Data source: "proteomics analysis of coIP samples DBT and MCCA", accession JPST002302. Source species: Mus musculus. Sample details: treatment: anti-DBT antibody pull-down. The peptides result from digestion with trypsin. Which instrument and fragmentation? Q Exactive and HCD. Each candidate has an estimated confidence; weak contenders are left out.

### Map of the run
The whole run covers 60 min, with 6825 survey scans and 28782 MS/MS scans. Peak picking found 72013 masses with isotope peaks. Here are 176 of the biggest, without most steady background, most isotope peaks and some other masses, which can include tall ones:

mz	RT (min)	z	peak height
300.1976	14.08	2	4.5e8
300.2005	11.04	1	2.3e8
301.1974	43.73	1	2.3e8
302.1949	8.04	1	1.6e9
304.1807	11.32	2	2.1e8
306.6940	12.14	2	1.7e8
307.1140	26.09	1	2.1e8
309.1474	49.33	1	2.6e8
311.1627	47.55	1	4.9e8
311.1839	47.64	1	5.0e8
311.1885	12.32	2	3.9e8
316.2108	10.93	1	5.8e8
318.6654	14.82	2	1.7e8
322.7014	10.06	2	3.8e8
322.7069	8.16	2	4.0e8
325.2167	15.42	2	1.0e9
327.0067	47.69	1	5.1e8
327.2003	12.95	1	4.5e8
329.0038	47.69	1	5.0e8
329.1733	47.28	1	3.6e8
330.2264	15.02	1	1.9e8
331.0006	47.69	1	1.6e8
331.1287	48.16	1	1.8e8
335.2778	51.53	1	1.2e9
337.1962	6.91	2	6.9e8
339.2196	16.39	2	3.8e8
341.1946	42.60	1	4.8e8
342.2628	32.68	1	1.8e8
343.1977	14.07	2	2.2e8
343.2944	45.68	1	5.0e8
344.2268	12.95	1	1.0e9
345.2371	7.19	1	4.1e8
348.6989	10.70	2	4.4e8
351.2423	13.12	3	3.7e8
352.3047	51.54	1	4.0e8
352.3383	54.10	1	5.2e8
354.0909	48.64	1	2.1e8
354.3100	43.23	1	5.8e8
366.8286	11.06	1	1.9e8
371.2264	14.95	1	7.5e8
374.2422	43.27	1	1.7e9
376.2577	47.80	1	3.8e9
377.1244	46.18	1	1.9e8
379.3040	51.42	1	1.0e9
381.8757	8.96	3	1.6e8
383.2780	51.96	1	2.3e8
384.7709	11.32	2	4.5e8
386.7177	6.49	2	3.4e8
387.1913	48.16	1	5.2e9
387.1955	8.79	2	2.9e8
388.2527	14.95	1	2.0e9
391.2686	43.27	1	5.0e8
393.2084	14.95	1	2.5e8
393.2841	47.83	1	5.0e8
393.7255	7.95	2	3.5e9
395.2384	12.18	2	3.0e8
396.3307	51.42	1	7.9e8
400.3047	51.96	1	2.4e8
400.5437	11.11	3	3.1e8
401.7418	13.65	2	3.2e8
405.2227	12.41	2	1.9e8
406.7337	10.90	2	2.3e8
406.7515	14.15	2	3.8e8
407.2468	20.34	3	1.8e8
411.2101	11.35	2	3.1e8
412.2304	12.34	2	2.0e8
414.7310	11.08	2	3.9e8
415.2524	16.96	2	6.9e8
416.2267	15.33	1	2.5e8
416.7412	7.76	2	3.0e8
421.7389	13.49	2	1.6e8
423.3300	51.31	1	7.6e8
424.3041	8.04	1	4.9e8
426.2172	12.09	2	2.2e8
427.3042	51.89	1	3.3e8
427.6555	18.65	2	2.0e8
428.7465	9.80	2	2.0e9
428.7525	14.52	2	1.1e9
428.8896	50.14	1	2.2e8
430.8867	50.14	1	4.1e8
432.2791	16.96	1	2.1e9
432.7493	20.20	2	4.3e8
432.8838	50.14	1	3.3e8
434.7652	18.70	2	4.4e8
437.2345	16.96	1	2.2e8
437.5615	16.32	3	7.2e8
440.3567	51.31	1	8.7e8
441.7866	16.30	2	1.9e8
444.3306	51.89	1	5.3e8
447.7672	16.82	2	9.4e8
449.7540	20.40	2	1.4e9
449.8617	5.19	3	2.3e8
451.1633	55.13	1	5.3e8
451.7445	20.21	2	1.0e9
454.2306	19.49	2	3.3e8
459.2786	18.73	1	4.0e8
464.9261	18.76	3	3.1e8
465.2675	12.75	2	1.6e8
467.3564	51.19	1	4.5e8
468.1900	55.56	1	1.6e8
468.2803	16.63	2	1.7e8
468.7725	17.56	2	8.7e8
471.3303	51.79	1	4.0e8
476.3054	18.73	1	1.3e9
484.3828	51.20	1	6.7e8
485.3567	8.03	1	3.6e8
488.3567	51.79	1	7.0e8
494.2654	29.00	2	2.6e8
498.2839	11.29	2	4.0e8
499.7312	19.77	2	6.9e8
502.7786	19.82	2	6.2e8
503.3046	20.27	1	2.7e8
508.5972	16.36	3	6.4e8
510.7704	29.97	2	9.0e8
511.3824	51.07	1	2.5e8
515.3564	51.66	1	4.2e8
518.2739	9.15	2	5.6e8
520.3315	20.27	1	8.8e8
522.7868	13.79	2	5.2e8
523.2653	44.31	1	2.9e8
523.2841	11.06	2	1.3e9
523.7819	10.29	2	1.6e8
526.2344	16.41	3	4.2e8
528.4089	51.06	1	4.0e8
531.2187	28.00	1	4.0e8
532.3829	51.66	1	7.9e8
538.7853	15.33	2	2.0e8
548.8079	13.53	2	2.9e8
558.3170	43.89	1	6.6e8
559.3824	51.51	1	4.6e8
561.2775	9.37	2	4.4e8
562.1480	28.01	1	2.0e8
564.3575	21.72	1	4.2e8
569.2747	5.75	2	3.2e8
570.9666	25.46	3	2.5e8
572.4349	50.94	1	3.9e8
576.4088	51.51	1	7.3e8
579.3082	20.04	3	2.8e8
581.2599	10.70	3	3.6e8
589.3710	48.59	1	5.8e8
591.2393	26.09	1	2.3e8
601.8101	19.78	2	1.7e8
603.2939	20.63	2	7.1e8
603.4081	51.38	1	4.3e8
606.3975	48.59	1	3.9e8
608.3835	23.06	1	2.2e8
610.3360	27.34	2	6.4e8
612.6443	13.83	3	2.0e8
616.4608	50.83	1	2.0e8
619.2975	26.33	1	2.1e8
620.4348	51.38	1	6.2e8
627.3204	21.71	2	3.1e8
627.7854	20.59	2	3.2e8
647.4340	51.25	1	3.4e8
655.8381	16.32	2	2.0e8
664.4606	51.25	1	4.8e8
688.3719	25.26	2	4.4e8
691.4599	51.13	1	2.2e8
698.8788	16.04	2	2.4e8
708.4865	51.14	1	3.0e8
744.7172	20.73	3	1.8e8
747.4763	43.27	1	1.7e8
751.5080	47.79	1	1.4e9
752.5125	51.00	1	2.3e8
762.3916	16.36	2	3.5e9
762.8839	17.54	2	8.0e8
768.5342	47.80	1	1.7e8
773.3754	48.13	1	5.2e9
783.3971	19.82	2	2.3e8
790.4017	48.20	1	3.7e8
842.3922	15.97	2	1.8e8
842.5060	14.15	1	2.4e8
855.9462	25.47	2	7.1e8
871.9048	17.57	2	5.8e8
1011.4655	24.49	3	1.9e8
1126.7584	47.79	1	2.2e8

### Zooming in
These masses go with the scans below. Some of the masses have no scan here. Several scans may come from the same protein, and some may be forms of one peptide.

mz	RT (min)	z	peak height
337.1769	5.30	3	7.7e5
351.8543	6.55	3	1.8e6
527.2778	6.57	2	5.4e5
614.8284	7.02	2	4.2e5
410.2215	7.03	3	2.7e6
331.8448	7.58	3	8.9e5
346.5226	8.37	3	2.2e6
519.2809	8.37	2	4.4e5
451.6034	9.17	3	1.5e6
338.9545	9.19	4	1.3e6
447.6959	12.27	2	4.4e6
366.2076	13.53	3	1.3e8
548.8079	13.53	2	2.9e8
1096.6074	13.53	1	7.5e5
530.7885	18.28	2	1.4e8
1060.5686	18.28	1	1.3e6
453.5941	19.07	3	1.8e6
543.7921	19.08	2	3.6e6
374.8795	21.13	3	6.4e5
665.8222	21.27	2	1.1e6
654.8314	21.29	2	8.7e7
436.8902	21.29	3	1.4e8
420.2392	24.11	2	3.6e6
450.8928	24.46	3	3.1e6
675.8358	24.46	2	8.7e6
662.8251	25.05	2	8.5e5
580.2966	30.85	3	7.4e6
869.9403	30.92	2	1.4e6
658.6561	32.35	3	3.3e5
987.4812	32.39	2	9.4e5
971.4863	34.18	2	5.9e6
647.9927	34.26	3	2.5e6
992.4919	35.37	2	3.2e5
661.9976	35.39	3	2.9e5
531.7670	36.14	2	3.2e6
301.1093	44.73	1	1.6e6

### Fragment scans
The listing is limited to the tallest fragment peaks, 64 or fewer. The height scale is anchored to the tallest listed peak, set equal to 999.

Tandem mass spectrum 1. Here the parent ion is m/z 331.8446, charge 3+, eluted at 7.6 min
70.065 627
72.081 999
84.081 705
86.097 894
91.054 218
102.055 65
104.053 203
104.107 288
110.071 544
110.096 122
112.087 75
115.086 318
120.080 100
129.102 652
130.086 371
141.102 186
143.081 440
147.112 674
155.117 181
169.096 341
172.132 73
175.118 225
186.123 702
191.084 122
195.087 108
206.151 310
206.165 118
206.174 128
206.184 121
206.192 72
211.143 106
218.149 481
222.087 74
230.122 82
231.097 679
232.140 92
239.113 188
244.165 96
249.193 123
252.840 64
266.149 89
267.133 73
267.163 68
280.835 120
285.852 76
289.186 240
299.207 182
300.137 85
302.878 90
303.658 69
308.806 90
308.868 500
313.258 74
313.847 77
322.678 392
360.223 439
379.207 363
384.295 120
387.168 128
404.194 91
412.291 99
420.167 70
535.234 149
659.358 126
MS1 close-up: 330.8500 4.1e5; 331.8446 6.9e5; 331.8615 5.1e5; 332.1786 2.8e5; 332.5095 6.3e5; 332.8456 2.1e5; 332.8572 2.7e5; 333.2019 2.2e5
Candidate sequences:
- SMK[Carbamidomethyl]MVAAAK	70%
- something else	30%
From: ATP synthase F(1) complex subunit gamma, mitochondrial (Atp5f1c, Q91VR2), if the peptide is right
Assigned peaks: 72.08 is imm. V, 84.08 is imm. K-NH3, 147.11 is y1, 129.10 is y1-H2O, 218.15 is y2, 360.22 is y4, 130.09 is y1-NH3, 289.19 is y3, 104.05 is imm. M, 535.23 is b4, 387.17 is b3-NH3, 191.08 is a2, 404.19 is b3

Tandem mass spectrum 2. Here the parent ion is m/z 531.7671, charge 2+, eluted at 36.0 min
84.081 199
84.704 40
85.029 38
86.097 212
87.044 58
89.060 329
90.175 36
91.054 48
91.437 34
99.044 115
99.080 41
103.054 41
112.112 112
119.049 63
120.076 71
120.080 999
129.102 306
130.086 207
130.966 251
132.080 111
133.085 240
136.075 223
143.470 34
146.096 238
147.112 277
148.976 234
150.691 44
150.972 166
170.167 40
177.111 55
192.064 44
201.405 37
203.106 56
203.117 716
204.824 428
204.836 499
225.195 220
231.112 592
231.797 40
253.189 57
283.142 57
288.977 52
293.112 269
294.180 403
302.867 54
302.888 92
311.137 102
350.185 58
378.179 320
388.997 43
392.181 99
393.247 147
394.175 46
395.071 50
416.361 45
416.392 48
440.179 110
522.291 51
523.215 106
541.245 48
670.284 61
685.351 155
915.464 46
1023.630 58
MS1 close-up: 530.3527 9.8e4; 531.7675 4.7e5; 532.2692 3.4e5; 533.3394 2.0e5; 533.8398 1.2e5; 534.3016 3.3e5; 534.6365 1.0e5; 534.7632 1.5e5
Candidate sequences:
- [Delta:H(2)C(2)]-FGFYEVFK	80%
- something else	20%
From: Solute carrier family 25 member 3 (Slc25a3, Q8VEM8), if the peptide is right
Assigned peaks: 120.08 is imm. F, 203.12 is a2, 231.11 is b2, 294.18 is y2, 378.18 is b3, 129.10 is y1-H2O, 147.11 is y1, 293.11 is int(YE), 146.10 is a1, 136.08 is imm. Y, 130.09 is y1-NH3, 84.08 is imm. K-NH3, 685.35 is y5, 393.25 is y3, 440.18 is int(FYE), 311.14 is int(FY), 392.18 is int(YEV), 670.28 is b5, 350.19 is a3, 283.14 is int(FY-CO), 522.29 is y4, 541.25 is b4

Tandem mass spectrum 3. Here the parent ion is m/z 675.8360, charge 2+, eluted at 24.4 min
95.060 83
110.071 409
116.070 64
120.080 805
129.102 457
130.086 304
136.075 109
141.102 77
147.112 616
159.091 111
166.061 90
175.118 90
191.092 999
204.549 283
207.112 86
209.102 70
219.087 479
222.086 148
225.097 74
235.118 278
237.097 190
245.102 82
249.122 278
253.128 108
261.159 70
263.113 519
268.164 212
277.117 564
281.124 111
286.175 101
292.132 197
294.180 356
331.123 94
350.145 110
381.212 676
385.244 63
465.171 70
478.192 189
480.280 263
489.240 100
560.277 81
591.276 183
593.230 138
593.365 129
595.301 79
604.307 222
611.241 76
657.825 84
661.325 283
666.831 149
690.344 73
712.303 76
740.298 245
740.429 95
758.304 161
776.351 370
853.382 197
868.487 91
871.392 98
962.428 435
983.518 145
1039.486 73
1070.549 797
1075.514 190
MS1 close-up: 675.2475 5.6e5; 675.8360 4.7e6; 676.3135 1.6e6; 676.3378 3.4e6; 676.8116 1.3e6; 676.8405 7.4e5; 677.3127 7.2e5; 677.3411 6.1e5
Candidate sequences:
- [Acetyl]-THSDQFLVSFK	90%
From: ATP synthase F(1) complex subunit gamma, mitochondrial (Atp5f1c, Q91VR2)
Assigned peaks: 120.08 is imm. F, 1070.55 is y9, 381.21 is y3, 147.11 is y1, 263.11 is b2-H2O, 129.10 is y1-H2O, 110.07 is imm. H, 294.18 is y2, 130.09 is y1-NH3, 480.28 is y4, 740.30 is b6-H2O, 604.31 is y10++, 853.38 is b7-H2O, 478.19 is int(SDQF), 758.30 is b6, 666.83 is precursor-H2O++, 983.52 is y8, 593.23 is b5-H2O, 593.37 is y5, 281.12 is b2, 350.15 is b3-H2O, 253.13 is a2, 871.39 is b7, 740.43 is y6, 331.12 is int(SDQ), 868.49 is y7, 595.30 is y10-H2O++, 611.24 is b5, 225.10 is int(HS), 1039.49 is b9-H2O, 465.17 is b4-H2O, 261.16 is int(FL), 116.07 is a1

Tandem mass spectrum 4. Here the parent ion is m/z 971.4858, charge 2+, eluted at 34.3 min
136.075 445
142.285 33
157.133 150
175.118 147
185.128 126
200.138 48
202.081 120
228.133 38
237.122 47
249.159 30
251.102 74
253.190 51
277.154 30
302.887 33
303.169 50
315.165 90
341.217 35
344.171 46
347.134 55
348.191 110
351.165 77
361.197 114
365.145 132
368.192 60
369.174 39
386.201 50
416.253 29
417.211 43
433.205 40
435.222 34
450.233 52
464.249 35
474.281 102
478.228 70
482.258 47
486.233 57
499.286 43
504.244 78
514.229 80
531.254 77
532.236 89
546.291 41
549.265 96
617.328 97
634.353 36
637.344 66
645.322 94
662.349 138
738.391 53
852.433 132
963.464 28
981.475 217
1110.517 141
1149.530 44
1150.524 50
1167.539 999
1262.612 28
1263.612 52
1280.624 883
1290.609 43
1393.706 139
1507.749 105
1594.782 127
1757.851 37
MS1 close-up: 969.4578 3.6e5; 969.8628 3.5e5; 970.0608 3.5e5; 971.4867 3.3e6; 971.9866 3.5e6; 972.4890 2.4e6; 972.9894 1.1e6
Candidate sequences:
- ALYSNILGEENTYLWR	99%
From: Solute carrier family 25 member 3 (Slc25a3, Q8VEM8)
Assigned peaks: 1167.54 is y9, 1280.62 is y10, 136.08 is imm. Y, 981.48 is y7, 157.13 is a2, 175.12 is y1, 1110.52 is y8, 1393.71 is y11, 662.35 is b6, 365.15 is int(YSN), 852.43 is y6, 1594.78 is y13, 185.13 is b2, 202.08 is int(SN), 361.20 is y2, 348.19 is b3, 1507.75 is y12, 474.28 is y3, 549.27 is b5, 645.32 is b6-NH3, 315.17 is int(SNI), 532.24 is b5-NH3, 531.25 is b5-H2O, 251.10 is int(YS), 478.23 is int(LYSN), 637.34 is y4, 347.13 is int(YSN-H2O), 738.39 is y5, 1150.52 is y9-H2O isotope, 200.14 is int(NI-CO), 344.17 is y2-NH3, 1149.53 is y9-H2O, 417.21 is b4-H2O, 228.13 is int(NI), 1757.85 is y14, 634.35 is a6, 341.22 is int(NIL), 435.22 is b4, 249.16 is int(LY-CO), 277.15 is int(LY), 963.46 is y7-H2O, 1262.61 is y10-H2O

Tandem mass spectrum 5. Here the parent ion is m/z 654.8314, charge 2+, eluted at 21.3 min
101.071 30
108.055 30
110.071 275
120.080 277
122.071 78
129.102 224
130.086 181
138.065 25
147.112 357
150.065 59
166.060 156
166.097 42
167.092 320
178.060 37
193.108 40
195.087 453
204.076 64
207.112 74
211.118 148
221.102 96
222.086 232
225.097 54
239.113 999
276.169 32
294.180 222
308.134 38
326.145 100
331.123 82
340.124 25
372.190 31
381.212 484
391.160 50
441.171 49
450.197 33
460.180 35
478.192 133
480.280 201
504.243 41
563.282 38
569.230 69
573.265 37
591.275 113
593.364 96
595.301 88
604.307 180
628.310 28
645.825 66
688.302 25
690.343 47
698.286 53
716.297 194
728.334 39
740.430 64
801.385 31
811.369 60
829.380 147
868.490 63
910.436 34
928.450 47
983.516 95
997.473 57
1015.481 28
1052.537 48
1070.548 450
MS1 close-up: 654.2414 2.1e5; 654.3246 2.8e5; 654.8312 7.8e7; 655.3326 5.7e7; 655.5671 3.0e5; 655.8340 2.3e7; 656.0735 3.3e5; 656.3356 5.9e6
Against scan 3, the neutral mass is about 42.01 Da lighter. The peaks in common include that scan's y3, y4, y5, y6, y7, y8, y9 and y10++. Moved by the same mass: that scan's b2 to 239.11, b5 to 569.23, b6 to 716.30, b7 to 829.38.
Candidate sequences:
- THSDQFLVSFK	99%
From: ATP synthase F(1) complex subunit gamma, mitochondrial (Atp5f1c, Q91VR2)
Assigned peaks: 239.11 is b2, 381.21 is y3, 1070.55 is y9, 147.11 is y1, 120.08 is imm. F, 110.07 is imm. H, 129.10 is y1-H2O, 294.18 is y2, 480.28 is y4, 716.30 is b6, 130.09 is y1-NH3, 604.31 is y10++, 211.12 is a2, 829.38 is b7, 478.19 is int(SDQF), 326.15 is b3, 593.36 is y5, 221.10 is b2-H2O, 983.52 is y8, 595.30 is y10-H2O++, 331.12 is int(SDQ), 569.23 is b5, 645.83 is precursor-H2O++, 740.43 is y6, 868.49 is y7, 811.37 is b7-H2O, 997.47 is b9-H2O, 225.10 is int(HS), 698.29 is b6-H2O, 391.16 is int(DQF), 441.17 is b4, 1052.54 is y9-H2O, 928.45 is b8, 504.24 is int(DQFL), 308.13 is b3-H2O, 573.27 is b10-NH3++, 910.44 is b8-H2O, 276.17 is y2-H2O, 801.39 is a7, 101.07 is imm. Q, 1015.48 is b9, 688.30 is a6, 340.12 is int(HSD)

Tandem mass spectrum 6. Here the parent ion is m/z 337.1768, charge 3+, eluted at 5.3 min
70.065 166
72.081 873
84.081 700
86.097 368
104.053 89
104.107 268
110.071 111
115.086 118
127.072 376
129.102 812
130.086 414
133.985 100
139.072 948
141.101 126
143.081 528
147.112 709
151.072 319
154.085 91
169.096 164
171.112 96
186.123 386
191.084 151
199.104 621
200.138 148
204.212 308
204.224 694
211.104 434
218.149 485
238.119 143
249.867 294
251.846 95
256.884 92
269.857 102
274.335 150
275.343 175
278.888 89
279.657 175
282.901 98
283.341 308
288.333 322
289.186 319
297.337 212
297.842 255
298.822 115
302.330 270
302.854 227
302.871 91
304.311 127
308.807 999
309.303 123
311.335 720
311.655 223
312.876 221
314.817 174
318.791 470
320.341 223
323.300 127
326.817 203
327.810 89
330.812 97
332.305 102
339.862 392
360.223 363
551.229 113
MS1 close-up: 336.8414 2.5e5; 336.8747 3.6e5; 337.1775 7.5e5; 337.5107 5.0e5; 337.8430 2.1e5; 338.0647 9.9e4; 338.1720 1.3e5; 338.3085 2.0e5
Candidate sequences:
- SMK[Carbamidomethyl]M[Oxidation]VAAAK	55%
- SM[Oxidation]K[Carbamidomethyl]MVAAAK	20%
- something else	25%
From: ATP synthase F(1) complex subunit gamma, mitochondrial (Atp5f1c, Q91VR2), if the peptide is right
Assigned peaks (top candidate): 72.08 is imm. V, 129.10 is y1-H2O, 147.11 is y1, 84.08 is imm. K-NH3, 218.15 is y2, 130.09 is y1-NH3, 360.22 is y4, 289.19 is y3, 191.08 is a2, 200.14 is y2-H2O, 551.23 is b4, 104.05 is imm. M

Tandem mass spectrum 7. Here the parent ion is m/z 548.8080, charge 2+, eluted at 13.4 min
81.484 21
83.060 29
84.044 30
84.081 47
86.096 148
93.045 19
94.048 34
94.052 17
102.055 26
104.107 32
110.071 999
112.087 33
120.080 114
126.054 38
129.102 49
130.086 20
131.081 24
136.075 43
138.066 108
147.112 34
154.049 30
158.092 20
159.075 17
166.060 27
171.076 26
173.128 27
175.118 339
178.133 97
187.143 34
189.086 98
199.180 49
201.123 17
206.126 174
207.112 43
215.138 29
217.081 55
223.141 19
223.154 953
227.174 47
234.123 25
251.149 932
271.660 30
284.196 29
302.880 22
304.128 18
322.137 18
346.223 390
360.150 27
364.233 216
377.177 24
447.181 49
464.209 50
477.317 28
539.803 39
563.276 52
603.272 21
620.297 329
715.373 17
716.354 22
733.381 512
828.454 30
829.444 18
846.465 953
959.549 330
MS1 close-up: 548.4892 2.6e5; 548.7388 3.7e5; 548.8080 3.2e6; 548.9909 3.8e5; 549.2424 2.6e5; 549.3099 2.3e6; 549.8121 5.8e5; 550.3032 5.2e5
Candidate sequences:
- HLIIGVSSDR	99%
From: ATP synthase F(1) complex subunit gamma, mitochondrial (Atp5f1c, Q91VR2)
Assigned peaks: 110.07 is imm. H, 223.15 is a2, 846.47 is y8, 251.15 is b2, 733.38 is y7, 346.22 is b3-H2O, 175.12 is y1, 959.55 is y9, 620.30 is y6, 364.23 is b3, 86.10 is imm. L/I, 563.28 is y5, 464.21 is y4, 199.18 is int(LI-CO), 447.18 is y4-NH3, 227.17 is int(LI), 539.80 is precursor-H2O++, 112.09 is imm. R-NH3, 828.45 is y8-H2O, 284.20 is int(IIG), 477.32 is b4, 360.15 is y3-NH3, 377.18 is y3, 716.35 is y7-NH3, 603.27 is y6-NH3, 158.09 is y1-NH3, 829.44 is y8-NH3, 715.37 is y7-H2O

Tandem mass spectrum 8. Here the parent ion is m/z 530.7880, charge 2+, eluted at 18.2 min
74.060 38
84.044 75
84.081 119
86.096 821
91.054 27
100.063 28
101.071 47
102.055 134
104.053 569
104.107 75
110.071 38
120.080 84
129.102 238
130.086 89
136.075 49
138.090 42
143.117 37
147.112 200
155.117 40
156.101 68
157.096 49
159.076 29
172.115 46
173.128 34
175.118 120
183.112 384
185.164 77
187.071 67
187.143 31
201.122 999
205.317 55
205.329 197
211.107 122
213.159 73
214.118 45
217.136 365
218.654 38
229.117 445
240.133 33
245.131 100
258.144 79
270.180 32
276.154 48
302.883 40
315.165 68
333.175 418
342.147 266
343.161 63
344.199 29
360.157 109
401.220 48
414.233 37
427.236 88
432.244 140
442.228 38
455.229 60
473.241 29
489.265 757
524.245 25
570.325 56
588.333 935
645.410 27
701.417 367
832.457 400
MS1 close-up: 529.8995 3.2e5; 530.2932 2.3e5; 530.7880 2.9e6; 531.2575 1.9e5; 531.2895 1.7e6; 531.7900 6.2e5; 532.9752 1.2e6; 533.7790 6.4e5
Candidate sequences:
- EVMIVGVGEK	99%
From: ATP synthase F(1) complex subunit gamma, mitochondrial (Atp5f1c, Q91VR2)
Assigned peaks: 201.12 is a2, 588.33 is y6, 86.10 is imm. L/I, 489.27 is y5, 104.05 is imm. M, 229.12 is b2, 333.18 is y3, 832.46 is y8, 701.42 is y7, 217.14 is int(MI-CO), 342.15 is b3-H2O, 129.10 is y1-H2O, 147.11 is y1, 432.24 is y4, 102.06 is a1, 211.11 is b2-H2O, 84.08 is imm. K-NH3, 360.16 is b3, 245.13 is int(MI), 130.09 is y1-NH3, 258.14 is y2-H2O, 185.16 is int(IV-CO), 84.04 is imm. E-H2O, 213.16 is int(IV), 315.17 is y3-H2O, 187.07 is int(GE), 343.16 is int(GVGE), 455.23 is b4-H2O, 570.33 is y6-H2O, 157.10 is int(VG), 401.22 is int(MIVG), 276.15 is y2, 214.12 is int(GVG), 414.23 is y4-H2O, 270.18 is int(IVG), 473.24 is b4, 344.20 is int(VMI), 159.08 is int(GE-CO)

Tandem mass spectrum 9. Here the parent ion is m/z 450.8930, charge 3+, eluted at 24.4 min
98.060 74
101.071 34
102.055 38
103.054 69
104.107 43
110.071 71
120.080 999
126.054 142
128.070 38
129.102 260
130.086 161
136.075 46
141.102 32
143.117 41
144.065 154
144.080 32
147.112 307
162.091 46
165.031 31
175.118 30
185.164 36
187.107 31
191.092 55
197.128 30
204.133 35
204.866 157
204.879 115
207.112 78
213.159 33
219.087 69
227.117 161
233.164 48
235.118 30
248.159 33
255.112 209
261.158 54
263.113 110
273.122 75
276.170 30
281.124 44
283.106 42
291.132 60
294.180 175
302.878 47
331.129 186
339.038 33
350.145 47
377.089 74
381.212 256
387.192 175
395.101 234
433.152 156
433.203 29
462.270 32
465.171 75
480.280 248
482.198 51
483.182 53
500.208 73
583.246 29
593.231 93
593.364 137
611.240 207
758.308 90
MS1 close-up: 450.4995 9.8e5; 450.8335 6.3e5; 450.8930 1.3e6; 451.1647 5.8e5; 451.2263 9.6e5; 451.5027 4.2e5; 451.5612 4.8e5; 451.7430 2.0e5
Same neutral mass as scan 3, at another charge and at about the same time. The peaks in common include scan 3's b2, b5, b6, y1, y2, y3, y4 and y5.
Candidate sequences:
- [Acetyl]-THSDQFLVSFK	90%
From: ATP synthase F(1) complex subunit gamma, mitochondrial (Atp5f1c, Q91VR2)
Assigned peaks: 120.08 is imm. F, 147.11 is y1, 129.10 is y1-H2O, 381.21 is y3, 480.28 is y4, 611.24 is b5, 294.18 is y2, 130.09 is y1-NH3, 144.07 is b1, 593.36 is y5, 263.11 is b2-H2O, 593.23 is b5-H2O, 758.31 is b6, 465.17 is b4-H2O, 110.07 is imm. H, 261.16 is int(FL), 483.18 is b4, 233.16 is int(FL-CO), 350.15 is b3-H2O, 281.12 is b2, 185.16 is int(LV-CO), 101.07 is imm. Q, 213.16 is int(LV), 462.27 is y4-H2O, 187.11 is int(VS), 276.17 is y2-H2O, 583.25 is a5

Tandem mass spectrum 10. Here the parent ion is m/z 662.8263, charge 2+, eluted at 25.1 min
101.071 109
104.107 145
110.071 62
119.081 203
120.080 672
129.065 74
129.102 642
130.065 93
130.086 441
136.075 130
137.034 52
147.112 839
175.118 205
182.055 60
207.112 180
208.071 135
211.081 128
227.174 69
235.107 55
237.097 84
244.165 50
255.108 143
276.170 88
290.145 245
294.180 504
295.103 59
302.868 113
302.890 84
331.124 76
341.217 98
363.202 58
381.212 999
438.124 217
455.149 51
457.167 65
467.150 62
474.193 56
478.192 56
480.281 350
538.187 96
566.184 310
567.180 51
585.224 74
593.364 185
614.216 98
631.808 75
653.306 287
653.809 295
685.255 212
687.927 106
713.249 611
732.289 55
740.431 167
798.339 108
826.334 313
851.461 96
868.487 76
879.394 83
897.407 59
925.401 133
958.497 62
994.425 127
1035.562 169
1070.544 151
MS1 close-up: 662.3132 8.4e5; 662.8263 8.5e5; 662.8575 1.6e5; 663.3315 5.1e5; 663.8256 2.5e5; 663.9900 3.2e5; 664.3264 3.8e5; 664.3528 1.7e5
Relative to scan 5, this peptide measures about 15.99 Da heavier. Shared peaks include that scan's y1, y2, y3, y4, y5, y6, y7 and y9. Shifted by that mass: that scan's b2 to 255.11, b4 to 457.17, b5 to 585.22, b6 to 732.29.
Candidate sequences:
- TH[Oxidation]SDQFLVSFK	75%
- something else	25%
From: ATP synthase F(1) complex subunit gamma, mitochondrial (Atp5f1c, Q91VR2), if the peptide is right
Assigned peaks: 381.21 is y3, 147.11 is y1, 120.08 is imm. F, 129.10 is y1-H2O, 294.18 is y2, 130.09 is y1-NH3, 480.28 is y4, 593.36 is y5, 207.11 is int(SF-CO), 740.43 is y6, 1070.54 is y9, 255.11 is b2, 101.07 is imm. Q, 851.46 is y7-NH3, 276.17 is y2-H2O, 237.10 is b2-H2O, 868.49 is y7, 331.12 is int(SDQ), 585.22 is b5, 457.17 is b4, 110.07 is imm. H, 363.20 is y3-H2O, 478.19 is int(SDQF), 732.29 is b6, 235.11 is int(SF)

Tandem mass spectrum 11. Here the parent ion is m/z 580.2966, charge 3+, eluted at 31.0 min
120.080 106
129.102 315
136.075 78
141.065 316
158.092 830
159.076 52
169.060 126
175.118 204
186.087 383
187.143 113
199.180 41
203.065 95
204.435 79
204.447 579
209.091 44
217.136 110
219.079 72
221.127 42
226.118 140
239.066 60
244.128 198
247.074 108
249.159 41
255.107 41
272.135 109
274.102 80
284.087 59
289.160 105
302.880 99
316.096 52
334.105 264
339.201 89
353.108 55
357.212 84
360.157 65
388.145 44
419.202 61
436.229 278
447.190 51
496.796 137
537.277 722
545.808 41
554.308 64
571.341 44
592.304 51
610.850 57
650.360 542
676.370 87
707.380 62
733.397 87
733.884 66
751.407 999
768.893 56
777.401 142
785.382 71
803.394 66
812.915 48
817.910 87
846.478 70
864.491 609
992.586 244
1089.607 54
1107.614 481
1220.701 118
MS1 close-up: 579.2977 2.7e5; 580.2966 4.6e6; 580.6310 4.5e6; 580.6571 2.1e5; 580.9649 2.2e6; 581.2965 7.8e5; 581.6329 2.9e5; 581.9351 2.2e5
Candidate sequences:
- NASDMIDKLTLTFNR	99%
From: ATP synthase F(1) complex subunit gamma, mitochondrial (Atp5f1c, Q91VR2)
Assigned peaks: 751.41 is y6, 158.09 is a2, 537.28 is y4, 864.49 is y7, 650.36 is y5, 1107.61 is y9, 186.09 is b2, 141.07 is int(AS-H2O), 436.23 is y3, 334.11 is int(SDM), 992.59 is y8, 175.12 is y1, 244.13 is int(DK), 777.40 is y13++, 496.80 is y8++, 169.06 is b2-NH3, 1220.70 is y10, 272.14 is y2-NH3, 247.07 is int(DM), 120.08 is imm. F, 289.16 is y2, 203.07 is int(SD), 676.37 is y11++, 733.40 is y6-H2O, 357.21 is int(IDK), 274.10 is int(ASD), 219.08 is int(DM-CO), 846.48 is y7-H2O, 733.88 is y12++, 360.16 is int(DMI), 554.31 is y9++, 419.20 is y3-NH3, 610.85 is y10++, 768.89 is y13-NH3++, 1089.61 is y9-H2O, 159.08 is int(AS), 316.10 is int(SDM-H2O), 447.19 is int(SDMI), 812.92 is y14++, 388.15 is b4, 255.11 is b3-H2O

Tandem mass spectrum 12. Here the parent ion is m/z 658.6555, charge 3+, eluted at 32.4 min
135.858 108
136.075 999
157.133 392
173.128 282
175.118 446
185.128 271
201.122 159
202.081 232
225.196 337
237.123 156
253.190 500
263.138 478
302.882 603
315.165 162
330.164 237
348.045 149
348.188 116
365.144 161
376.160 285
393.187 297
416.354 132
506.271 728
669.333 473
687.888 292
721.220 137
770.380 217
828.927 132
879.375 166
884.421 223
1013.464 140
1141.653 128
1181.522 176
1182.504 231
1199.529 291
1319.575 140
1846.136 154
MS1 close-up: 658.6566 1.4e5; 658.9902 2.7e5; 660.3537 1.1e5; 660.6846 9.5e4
Relative to scan 4, this peptide measures about 31.99 Da heavier. The peaks in common include that scan's b2, b3 and y1. Shifted by that mass: scan 4's y2 to 393.19, y3 to 506.27, y4 to 669.33, y5 to 770.38, y6 to 884.42.
Candidate sequences:
- ALYSNILGEENTYLW[Dioxidation]R	90%
From: Solute carrier family 25 member 3 (Slc25a3, Q8VEM8)
Assigned peaks: 136.08 is imm. Y, 506.27 is y3, 669.33 is y4, 175.12 is y1, 157.13 is a2, 393.19 is y2, 1199.53 is y9, 376.16 is y2-NH3, 185.13 is b2, 202.08 is int(SN), 1182.50 is y9-NH3, 884.42 is y6, 770.38 is y5, 1181.52 is y9-H2O, 315.17 is int(SNI), 365.14 is int(YSN), 1013.46 is y7, 348.19 is b3

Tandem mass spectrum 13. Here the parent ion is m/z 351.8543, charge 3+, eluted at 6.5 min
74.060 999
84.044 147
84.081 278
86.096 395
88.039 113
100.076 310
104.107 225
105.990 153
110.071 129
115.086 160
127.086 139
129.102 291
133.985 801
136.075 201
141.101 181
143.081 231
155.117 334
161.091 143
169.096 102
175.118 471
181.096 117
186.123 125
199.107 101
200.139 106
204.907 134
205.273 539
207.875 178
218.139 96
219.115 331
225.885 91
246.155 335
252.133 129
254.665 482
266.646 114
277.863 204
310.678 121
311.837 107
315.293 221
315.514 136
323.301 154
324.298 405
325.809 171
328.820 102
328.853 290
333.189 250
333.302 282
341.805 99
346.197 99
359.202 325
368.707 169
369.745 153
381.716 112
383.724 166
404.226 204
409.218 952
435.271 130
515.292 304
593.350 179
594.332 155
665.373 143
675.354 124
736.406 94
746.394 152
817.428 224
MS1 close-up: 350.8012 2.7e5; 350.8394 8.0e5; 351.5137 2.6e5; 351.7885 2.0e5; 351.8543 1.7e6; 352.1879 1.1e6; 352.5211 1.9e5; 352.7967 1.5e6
Candidate sequences:
- M[Oxidation]VAAAK[Carbamidomethyl]YAR	90%
From: ATP synthase F(1) complex subunit gamma, mitochondrial (Atp5f1c, Q91VR2)
Assigned peaks: 409.22 is y3, 175.12 is y1, 246.16 is y2, 219.12 is a2, 333.19 is y5++, 404.23 is y7++, 136.08 is imm. Y, 368.71 is y6++, 594.33 is y4, 665.37 is y5, 736.41 is y6

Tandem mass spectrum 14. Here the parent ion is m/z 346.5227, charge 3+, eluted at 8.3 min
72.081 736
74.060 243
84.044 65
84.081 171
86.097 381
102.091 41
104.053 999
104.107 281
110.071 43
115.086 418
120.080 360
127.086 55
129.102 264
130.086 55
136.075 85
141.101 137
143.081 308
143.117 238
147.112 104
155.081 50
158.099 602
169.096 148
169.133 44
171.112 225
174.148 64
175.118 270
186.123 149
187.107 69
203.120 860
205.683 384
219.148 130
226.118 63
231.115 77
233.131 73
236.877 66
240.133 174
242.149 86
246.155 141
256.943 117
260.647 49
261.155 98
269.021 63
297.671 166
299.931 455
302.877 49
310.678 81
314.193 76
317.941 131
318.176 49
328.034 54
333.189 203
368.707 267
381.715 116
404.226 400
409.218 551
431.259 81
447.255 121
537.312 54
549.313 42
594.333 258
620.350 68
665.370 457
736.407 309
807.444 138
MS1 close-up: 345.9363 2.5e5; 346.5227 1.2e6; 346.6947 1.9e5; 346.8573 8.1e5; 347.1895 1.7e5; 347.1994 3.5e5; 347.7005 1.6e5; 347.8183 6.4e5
Relative to scan 13, the neutral mass is about 15.99 Da lighter. The peaks in common include that scan's y2, y3, y4, y5, y5++, y6, y6++ and y7++.
Candidate sequences:
- MVAAAK[Carbamidomethyl]YAR	90%
From: ATP synthase F(1) complex subunit gamma, mitochondrial (Atp5f1c, Q91VR2)
Assigned peaks: 104.05 is imm. M, 203.12 is a2, 72.08 is imm. V, 409.22 is y3, 665.37 is y5, 115.09 is int(AA-CO), 404.23 is y7++, 736.41 is y6, 143.08 is int(AA), 175.12 is y1, 368.71 is y6++, 594.33 is y4, 143.12 is int(VA-CO), 171.11 is int(VA), 333.19 is y5++, 297.67 is y4++, 246.16 is y2, 807.44 is y7, 242.15 is int(VAA), 136.08 is imm. Y, 231.12 is b2

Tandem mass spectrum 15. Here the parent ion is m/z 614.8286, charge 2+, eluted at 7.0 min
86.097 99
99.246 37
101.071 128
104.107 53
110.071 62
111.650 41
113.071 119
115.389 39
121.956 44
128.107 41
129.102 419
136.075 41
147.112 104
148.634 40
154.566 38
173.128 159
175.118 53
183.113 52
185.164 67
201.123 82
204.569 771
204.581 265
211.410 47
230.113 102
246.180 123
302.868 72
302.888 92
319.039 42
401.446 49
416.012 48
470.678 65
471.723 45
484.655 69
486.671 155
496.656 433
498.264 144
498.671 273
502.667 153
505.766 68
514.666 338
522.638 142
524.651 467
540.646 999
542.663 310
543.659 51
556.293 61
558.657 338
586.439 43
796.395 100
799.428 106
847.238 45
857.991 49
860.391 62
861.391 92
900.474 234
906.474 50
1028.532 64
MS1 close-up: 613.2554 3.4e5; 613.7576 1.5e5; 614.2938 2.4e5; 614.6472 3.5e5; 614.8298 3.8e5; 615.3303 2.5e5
Candidate sequences:
- VTQTSTIHDVK	99%
From: Trans-2,3-enoyl-CoA reductase-like (Tecrl, Q8BFZ1)
Assigned peaks: 129.10 is y1-H2O, 900.47 is y8, 173.13 is a2, 498.26 is y4, 101.07 is imm. Q, 246.18 is y2, 799.43 is y7, 147.11 is y1, 86.10 is imm. L/I, 201.12 is b2, 505.77 is y9-H2O++, 1028.53 is y9, 110.07 is imm. H, 556.29 is y10-H2O++, 183.11 is b2-H2O

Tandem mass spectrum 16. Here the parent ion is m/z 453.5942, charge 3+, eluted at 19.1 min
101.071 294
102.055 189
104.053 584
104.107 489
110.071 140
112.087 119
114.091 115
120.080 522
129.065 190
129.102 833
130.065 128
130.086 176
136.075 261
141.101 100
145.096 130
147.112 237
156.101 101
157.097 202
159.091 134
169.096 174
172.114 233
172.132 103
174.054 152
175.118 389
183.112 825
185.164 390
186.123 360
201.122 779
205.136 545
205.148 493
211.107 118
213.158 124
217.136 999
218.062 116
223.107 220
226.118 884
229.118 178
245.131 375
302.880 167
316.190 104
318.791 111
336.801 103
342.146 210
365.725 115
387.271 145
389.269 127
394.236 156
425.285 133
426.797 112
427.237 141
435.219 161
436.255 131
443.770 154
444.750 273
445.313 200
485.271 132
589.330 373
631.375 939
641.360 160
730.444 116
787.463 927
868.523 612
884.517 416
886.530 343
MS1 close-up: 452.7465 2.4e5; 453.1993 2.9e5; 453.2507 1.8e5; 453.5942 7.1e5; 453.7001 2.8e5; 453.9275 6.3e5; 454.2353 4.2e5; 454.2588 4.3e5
Against scan 8, this peptide measures about 298.20 Da heavier. Recurring here: scan 8's b2 and y1. Shifted by that mass: scan 8's y3 to 631.38 (y5 here), y4 to 730.44 (y6 here), y5 to 787.46 (y7 here), y6 to 886.53 (y8 here).
Candidate sequences:
- EVMIVGVGEK[Carbamidomethyl]IK	75%
- something else	25%
From: ATP synthase F(1) complex subunit gamma, mitochondrial (Atp5f1c, Q91VR2), if the peptide is right
Assigned peaks: 631.38 is y5, 787.46 is y7, 129.10 is y1-H2O, 201.12 is a2, 868.52 is y8-H2O, 104.05 is imm. M, 886.53 is y8, 147.11 is y1, 342.15 is b3-H2O, 445.31 is y3, 102.06 is a1, 229.12 is b2, 130.09 is y1-NH3, 394.24 is y7++, 443.77 is y8++, 485.27 is int(GEK[Carbamidomethyl]I), 211.11 is b2-H2O, 730.44 is y6, 365.73 is y6++, 316.19 is y5++

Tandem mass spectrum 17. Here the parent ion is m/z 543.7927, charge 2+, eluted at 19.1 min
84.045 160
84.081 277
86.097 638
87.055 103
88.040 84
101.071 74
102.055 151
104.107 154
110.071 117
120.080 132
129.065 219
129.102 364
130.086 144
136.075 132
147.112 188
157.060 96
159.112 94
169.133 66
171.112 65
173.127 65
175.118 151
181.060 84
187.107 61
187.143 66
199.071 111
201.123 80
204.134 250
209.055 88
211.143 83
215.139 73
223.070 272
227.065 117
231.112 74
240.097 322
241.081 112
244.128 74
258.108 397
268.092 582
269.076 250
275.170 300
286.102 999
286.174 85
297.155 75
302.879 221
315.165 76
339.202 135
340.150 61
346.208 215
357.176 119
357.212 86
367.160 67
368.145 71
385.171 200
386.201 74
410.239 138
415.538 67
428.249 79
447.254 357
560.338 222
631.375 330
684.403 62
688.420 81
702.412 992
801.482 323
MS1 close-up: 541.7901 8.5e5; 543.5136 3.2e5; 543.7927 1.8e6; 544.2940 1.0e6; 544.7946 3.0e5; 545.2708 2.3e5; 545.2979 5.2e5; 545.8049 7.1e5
Candidate sequences:
- [Acetyl]-NEVAALTAAGK	75%
- something else	25%
From: ATP synthase F(1) complex subunit gamma, mitochondrial (Atp5f1c, Q91VR2), if the peptide is right
Assigned peaks: 286.10 is b2, 702.41 is y8, 86.10 is imm. L/I, 268.09 is b2-H2O, 258.11 is a2, 129.10 is y1-H2O, 447.25 is y5, 631.38 is y7, 801.48 is y9, 275.17 is y3, 84.08 is imm. K-NH3, 204.13 is y2, 269.08 is b2-NH3, 560.34 is y6, 129.07 is a1, 346.21 is y4, 385.17 is b3, 147.11 is y1, 84.05 is imm. E-H2O, 102.06 is imm. E, 130.09 is y1-NH3, 357.18 is a3, 87.06 is imm. N, 157.06 is b1, 357.21 is int(AALT), 286.17 is int(ALT), 244.13 is int(TAA), 215.14 is int(LT), 368.15 is b3-NH3, 367.16 is b3-H2O, 187.14 is int(LT-CO), 171.11 is int(VA), 684.40 is y8-H2O, 187.11 is y2-NH3

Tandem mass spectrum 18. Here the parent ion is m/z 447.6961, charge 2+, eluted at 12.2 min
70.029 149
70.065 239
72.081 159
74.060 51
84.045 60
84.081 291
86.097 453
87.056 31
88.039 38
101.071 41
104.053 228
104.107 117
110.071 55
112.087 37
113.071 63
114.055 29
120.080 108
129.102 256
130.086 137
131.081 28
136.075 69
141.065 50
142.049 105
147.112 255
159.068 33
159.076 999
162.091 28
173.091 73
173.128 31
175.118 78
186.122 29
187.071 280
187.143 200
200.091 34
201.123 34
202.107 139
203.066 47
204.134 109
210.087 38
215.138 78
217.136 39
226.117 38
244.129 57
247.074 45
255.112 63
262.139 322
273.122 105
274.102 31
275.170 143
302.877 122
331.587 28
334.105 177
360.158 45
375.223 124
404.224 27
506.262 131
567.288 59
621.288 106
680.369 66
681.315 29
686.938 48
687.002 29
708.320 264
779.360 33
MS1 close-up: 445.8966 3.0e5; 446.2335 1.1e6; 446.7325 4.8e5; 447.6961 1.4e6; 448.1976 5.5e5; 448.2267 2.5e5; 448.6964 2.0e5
Candidate sequences:
- N[Deamidated]ASDMIDK	99%
From: ATP synthase F(1) complex subunit gamma, mitochondrial (Atp5f1c, Q91VR2)
Assigned peaks: 159.08 is a2, 86.10 is imm. L/I, 262.14 is y2, 84.08 is imm. K-NH3, 187.07 is b2, 708.32 is y6, 129.10 is y1-H2O, 147.11 is y1, 104.05 is imm. M, 334.11 is int(SDM), 130.09 is y1-NH3, 506.26 is y4, 375.22 is y3, 621.29 is y5, 244.13 is y2-H2O, 203.07 is int(SD), 247.07 is int(DM), 360.16 is int(DMI), 88.04 is a1, 779.36 is y7, 274.10 is b3

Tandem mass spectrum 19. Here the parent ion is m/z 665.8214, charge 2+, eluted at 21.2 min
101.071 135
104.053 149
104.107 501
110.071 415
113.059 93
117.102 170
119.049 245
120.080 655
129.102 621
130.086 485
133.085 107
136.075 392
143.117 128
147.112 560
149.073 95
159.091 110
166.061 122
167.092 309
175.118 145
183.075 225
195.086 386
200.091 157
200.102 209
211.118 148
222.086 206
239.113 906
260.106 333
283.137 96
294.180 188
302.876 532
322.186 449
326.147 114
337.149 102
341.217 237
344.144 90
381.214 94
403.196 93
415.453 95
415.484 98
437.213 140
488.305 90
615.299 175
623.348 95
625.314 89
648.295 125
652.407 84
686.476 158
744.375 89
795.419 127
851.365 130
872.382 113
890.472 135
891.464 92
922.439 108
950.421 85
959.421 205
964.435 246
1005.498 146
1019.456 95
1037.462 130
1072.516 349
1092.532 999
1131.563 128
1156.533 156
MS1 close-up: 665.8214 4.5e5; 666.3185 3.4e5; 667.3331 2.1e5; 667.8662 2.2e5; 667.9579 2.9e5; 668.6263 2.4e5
Relative to scan 5, this peptide measures about 21.98 Da heavier. Recurring here: that scan's b2, b3, y1, y2 and y3. Moved by the same mass, divided by the ion's charge: scan 5's b7 to 851.37, b9 to 1037.46, y8 to 1005.50, y9 to 1092.53, y10++ to 615.30.
Candidate sequences:
- THSDQFLVSFK with a sodium ion in place of a proton (+21.982 Da) (unlocalised)	90%
From: ATP synthase F(1) complex subunit gamma, mitochondrial (Atp5f1c, Q91VR2)
Assigned peaks: 1092.53 is y9, 239.11 is b2, 120.08 is imm. F, 129.10 is y1-H2O, 147.11 is y1, 130.09 is y1-NH3, 110.07 is imm. H, 294.18 is y2, 615.30 is y10++, 211.12 is a2, 1005.50 is y8, 101.07 is imm. Q, 851.37 is b7, 1037.46 is b9, 326.15 is b3, 1019.46 is b9-H2O, 381.21 is y3

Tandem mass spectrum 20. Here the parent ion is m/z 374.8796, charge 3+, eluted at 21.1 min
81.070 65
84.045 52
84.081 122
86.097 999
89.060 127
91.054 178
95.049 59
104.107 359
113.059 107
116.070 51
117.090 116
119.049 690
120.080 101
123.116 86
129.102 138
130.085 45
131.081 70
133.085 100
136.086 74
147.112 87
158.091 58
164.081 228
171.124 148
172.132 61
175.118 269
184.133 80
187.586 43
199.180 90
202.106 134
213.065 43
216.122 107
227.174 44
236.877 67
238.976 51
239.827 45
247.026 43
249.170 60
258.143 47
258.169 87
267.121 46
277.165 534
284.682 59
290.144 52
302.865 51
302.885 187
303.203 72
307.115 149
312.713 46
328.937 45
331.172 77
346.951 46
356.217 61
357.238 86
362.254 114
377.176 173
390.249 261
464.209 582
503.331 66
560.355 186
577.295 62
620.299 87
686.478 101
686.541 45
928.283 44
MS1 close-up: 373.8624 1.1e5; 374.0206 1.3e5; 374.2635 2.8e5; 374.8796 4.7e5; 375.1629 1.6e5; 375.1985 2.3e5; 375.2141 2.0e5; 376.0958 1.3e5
Compared with scan 7, this peptide measures about 26.02 Da heavier. Shared peaks include that scan's y1, y3, y4 and y6. Moved by the same mass: that scan's b2 to 277.17, b3 to 390.25, b4 to 503.33.
Candidate sequences:
- [Delta:H(2)C(2)]-HLIIGVSSDR	80%
- something else	20%
From: ATP synthase F(1) complex subunit gamma, mitochondrial (Atp5f1c, Q91VR2), if the peptide is right
Assigned peaks: 86.10 is imm. L/I, 464.21 is y4, 277.17 is b2, 175.12 is y1, 390.25 is b3, 164.08 is b1, 560.36 is b5, 377.18 is y3, 362.25 is a3, 199.18 is int(LI-CO), 620.30 is y6, 136.09 is a1, 503.33 is b4, 249.17 is a2, 158.09 is y1-NH3, 290.14 is y2, 227.17 is int(LI)

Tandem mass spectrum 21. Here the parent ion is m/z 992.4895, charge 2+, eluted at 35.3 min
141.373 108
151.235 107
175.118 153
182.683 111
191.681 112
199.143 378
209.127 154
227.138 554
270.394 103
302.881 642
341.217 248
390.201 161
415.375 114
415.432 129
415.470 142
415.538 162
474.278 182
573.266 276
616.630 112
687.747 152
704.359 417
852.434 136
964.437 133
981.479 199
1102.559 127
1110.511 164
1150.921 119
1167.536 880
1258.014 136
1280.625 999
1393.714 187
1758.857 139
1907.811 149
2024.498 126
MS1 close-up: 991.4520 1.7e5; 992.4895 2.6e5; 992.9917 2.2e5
Compared with scan 4, the neutral mass is about 42.01 Da heavier. Recurring here: that scan's y1, y3, y6, y7, y8, y9, y10 and y11. Moved by the same mass: scan 4's b2 to 227.14, b3 to 390.20, b6 to 704.36.
Candidate sequences:
- [Acetyl]-ALYSNILGEENTYLWR	85%
- something else	15%
From: Solute carrier family 25 member 3 (Slc25a3, Q8VEM8)
Assigned peaks: 1280.63 is y10, 1167.54 is y9, 227.14 is b2, 704.36 is b6, 199.14 is a2, 573.27 is b5-H2O, 341.22 is int(NIL), 981.48 is y7, 1393.71 is y11, 474.28 is y3, 1110.51 is y8, 390.20 is b3, 209.13 is b2-H2O, 175.12 is y1, 852.43 is y6, 964.44 is y7-NH3

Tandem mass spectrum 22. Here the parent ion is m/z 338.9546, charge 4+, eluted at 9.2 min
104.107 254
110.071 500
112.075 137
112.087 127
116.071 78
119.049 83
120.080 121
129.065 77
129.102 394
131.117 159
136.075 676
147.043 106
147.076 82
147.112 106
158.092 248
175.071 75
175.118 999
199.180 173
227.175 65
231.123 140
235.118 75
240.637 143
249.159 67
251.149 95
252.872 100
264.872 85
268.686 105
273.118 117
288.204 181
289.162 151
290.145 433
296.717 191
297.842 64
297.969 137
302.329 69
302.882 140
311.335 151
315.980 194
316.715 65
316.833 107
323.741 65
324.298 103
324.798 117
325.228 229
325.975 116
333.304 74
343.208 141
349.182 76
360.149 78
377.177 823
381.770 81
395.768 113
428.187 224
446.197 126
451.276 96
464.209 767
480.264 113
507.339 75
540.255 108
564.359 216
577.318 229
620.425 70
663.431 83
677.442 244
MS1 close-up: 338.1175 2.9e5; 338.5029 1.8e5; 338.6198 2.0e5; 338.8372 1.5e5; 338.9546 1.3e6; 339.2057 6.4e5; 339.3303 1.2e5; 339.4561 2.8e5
Against scan 7, this peptide measures about 256.19 Da heavier. Shared peaks include that scan's y1, y3 and y4. Shifted by that mass: scan 7's b2 to 507.34 (b4 here), b3 to 620.43 (b5 here).
Candidate sequences:
- KKHLIIGVSSDR	99%
From: ATP synthase F(1) complex subunit gamma, mitochondrial (Atp5f1c, Q91VR2)
Assigned peaks: 175.12 is y1, 377.18 is y3, 464.21 is y4, 110.07 is imm. H, 290.15 is y2, 129.10 is b2++, 158.09 is y1-NH3, 199.18 is int(LI-CO), 112.09 is imm. R-NH3, 446.20 is y4-H2O, 273.12 is y2-NH3, 395.77 is b7++, 251.15 is int(HL), 147.08 is int(SS-CO), 360.15 is y3-NH3, 175.07 is int(SS), 507.34 is b4, 620.43 is b5, 227.18 is int(LI)

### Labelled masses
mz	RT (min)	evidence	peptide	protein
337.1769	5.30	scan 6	SMK[Carbamidomethyl]M[Oxidation]VAAAK (uncertain)	Atp5f1c, if the peptide is right
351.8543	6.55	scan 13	M[Oxidation]VAAAK[Carbamidomethyl]YAR	Atp5f1c
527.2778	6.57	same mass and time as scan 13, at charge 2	M[Oxidation]VAAAK[Carbamidomethyl]YAR	Atp5f1c
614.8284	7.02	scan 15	VTQTSTIHDVK	Tecrl
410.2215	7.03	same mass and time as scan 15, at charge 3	VTQTSTIHDVK	Tecrl
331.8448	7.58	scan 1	SMK[Carbamidomethyl]MVAAAK (uncertain)	Atp5f1c, if the peptide is right
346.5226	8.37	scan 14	MVAAAK[Carbamidomethyl]YAR	Atp5f1c
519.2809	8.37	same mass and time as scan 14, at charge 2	MVAAAK[Carbamidomethyl]YAR	Atp5f1c
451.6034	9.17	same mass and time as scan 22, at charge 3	KKHLIIGVSSDR	Atp5f1c
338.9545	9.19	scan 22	KKHLIIGVSSDR	Atp5f1c
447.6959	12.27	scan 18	N[Deamidated]ASDMIDK	Atp5f1c
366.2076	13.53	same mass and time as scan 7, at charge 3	HLIIGVSSDR	Atp5f1c
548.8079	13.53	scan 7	HLIIGVSSDR	Atp5f1c
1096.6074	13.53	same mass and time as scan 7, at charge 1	HLIIGVSSDR	Atp5f1c
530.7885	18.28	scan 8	EVMIVGVGEK	Atp5f1c
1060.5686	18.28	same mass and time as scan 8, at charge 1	EVMIVGVGEK	Atp5f1c
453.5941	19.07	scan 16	EVMIVGVGEK[Carbamidomethyl]IK (uncertain)	Atp5f1c, if the peptide is right
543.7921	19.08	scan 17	[Acetyl]-NEVAALTAAGK (uncertain)	Atp5f1c, if the peptide is right
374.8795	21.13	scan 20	[Delta:H(2)C(2)]-HLIIGVSSDR (uncertain)	Atp5f1c, if the peptide is right
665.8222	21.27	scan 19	THSDQFLVSFK, carrying a sodium ion in place of a proton (+21.982 Da) at an undetermined site	Atp5f1c
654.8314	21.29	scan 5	THSDQFLVSFK	Atp5f1c
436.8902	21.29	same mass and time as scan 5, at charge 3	THSDQFLVSFK	Atp5f1c
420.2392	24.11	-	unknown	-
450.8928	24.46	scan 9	[Acetyl]-THSDQFLVSFK	Atp5f1c
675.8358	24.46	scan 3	[Acetyl]-THSDQFLVSFK	Atp5f1c
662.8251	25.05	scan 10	TH[Oxidation]SDQFLVSFK (uncertain)	Atp5f1c, if the peptide is right
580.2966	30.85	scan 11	NASDMIDKLTLTFNR	Atp5f1c
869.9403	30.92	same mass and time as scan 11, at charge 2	NASDMIDKLTLTFNR	Atp5f1c
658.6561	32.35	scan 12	ALYSNILGEENTYLW[Dioxidation]R	Slc25a3
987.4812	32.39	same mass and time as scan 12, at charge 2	ALYSNILGEENTYLW[Dioxidation]R	Slc25a3
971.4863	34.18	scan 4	ALYSNILGEENTYLWR	Slc25a3
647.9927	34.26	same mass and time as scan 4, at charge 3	ALYSNILGEENTYLWR	Slc25a3
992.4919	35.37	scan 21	[Acetyl]-ALYSNILGEENTYLWR	Slc25a3
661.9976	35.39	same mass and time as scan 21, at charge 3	[Acetyl]-ALYSNILGEENTYLWR	Slc25a3
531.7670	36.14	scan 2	[Delta:H(2)C(2)]-FGFYEVFK (uncertain)	Slc25a3, if the peptide is right
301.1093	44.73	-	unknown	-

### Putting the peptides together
- Scans 3, 5, 7, 8, 9, 11, 13, 14, 18, 19 and 22: 7 peptides of ATP synthase F(1) complex subunit gamma, mitochondrial (Atp5f1c, Q91VR2). These scans cover residues 50-58, 89-100, 127-136, 144-154 and 263-277 of its 298 residues. Scans 1, 6, 10, 16, 17 and 20 may belong here too.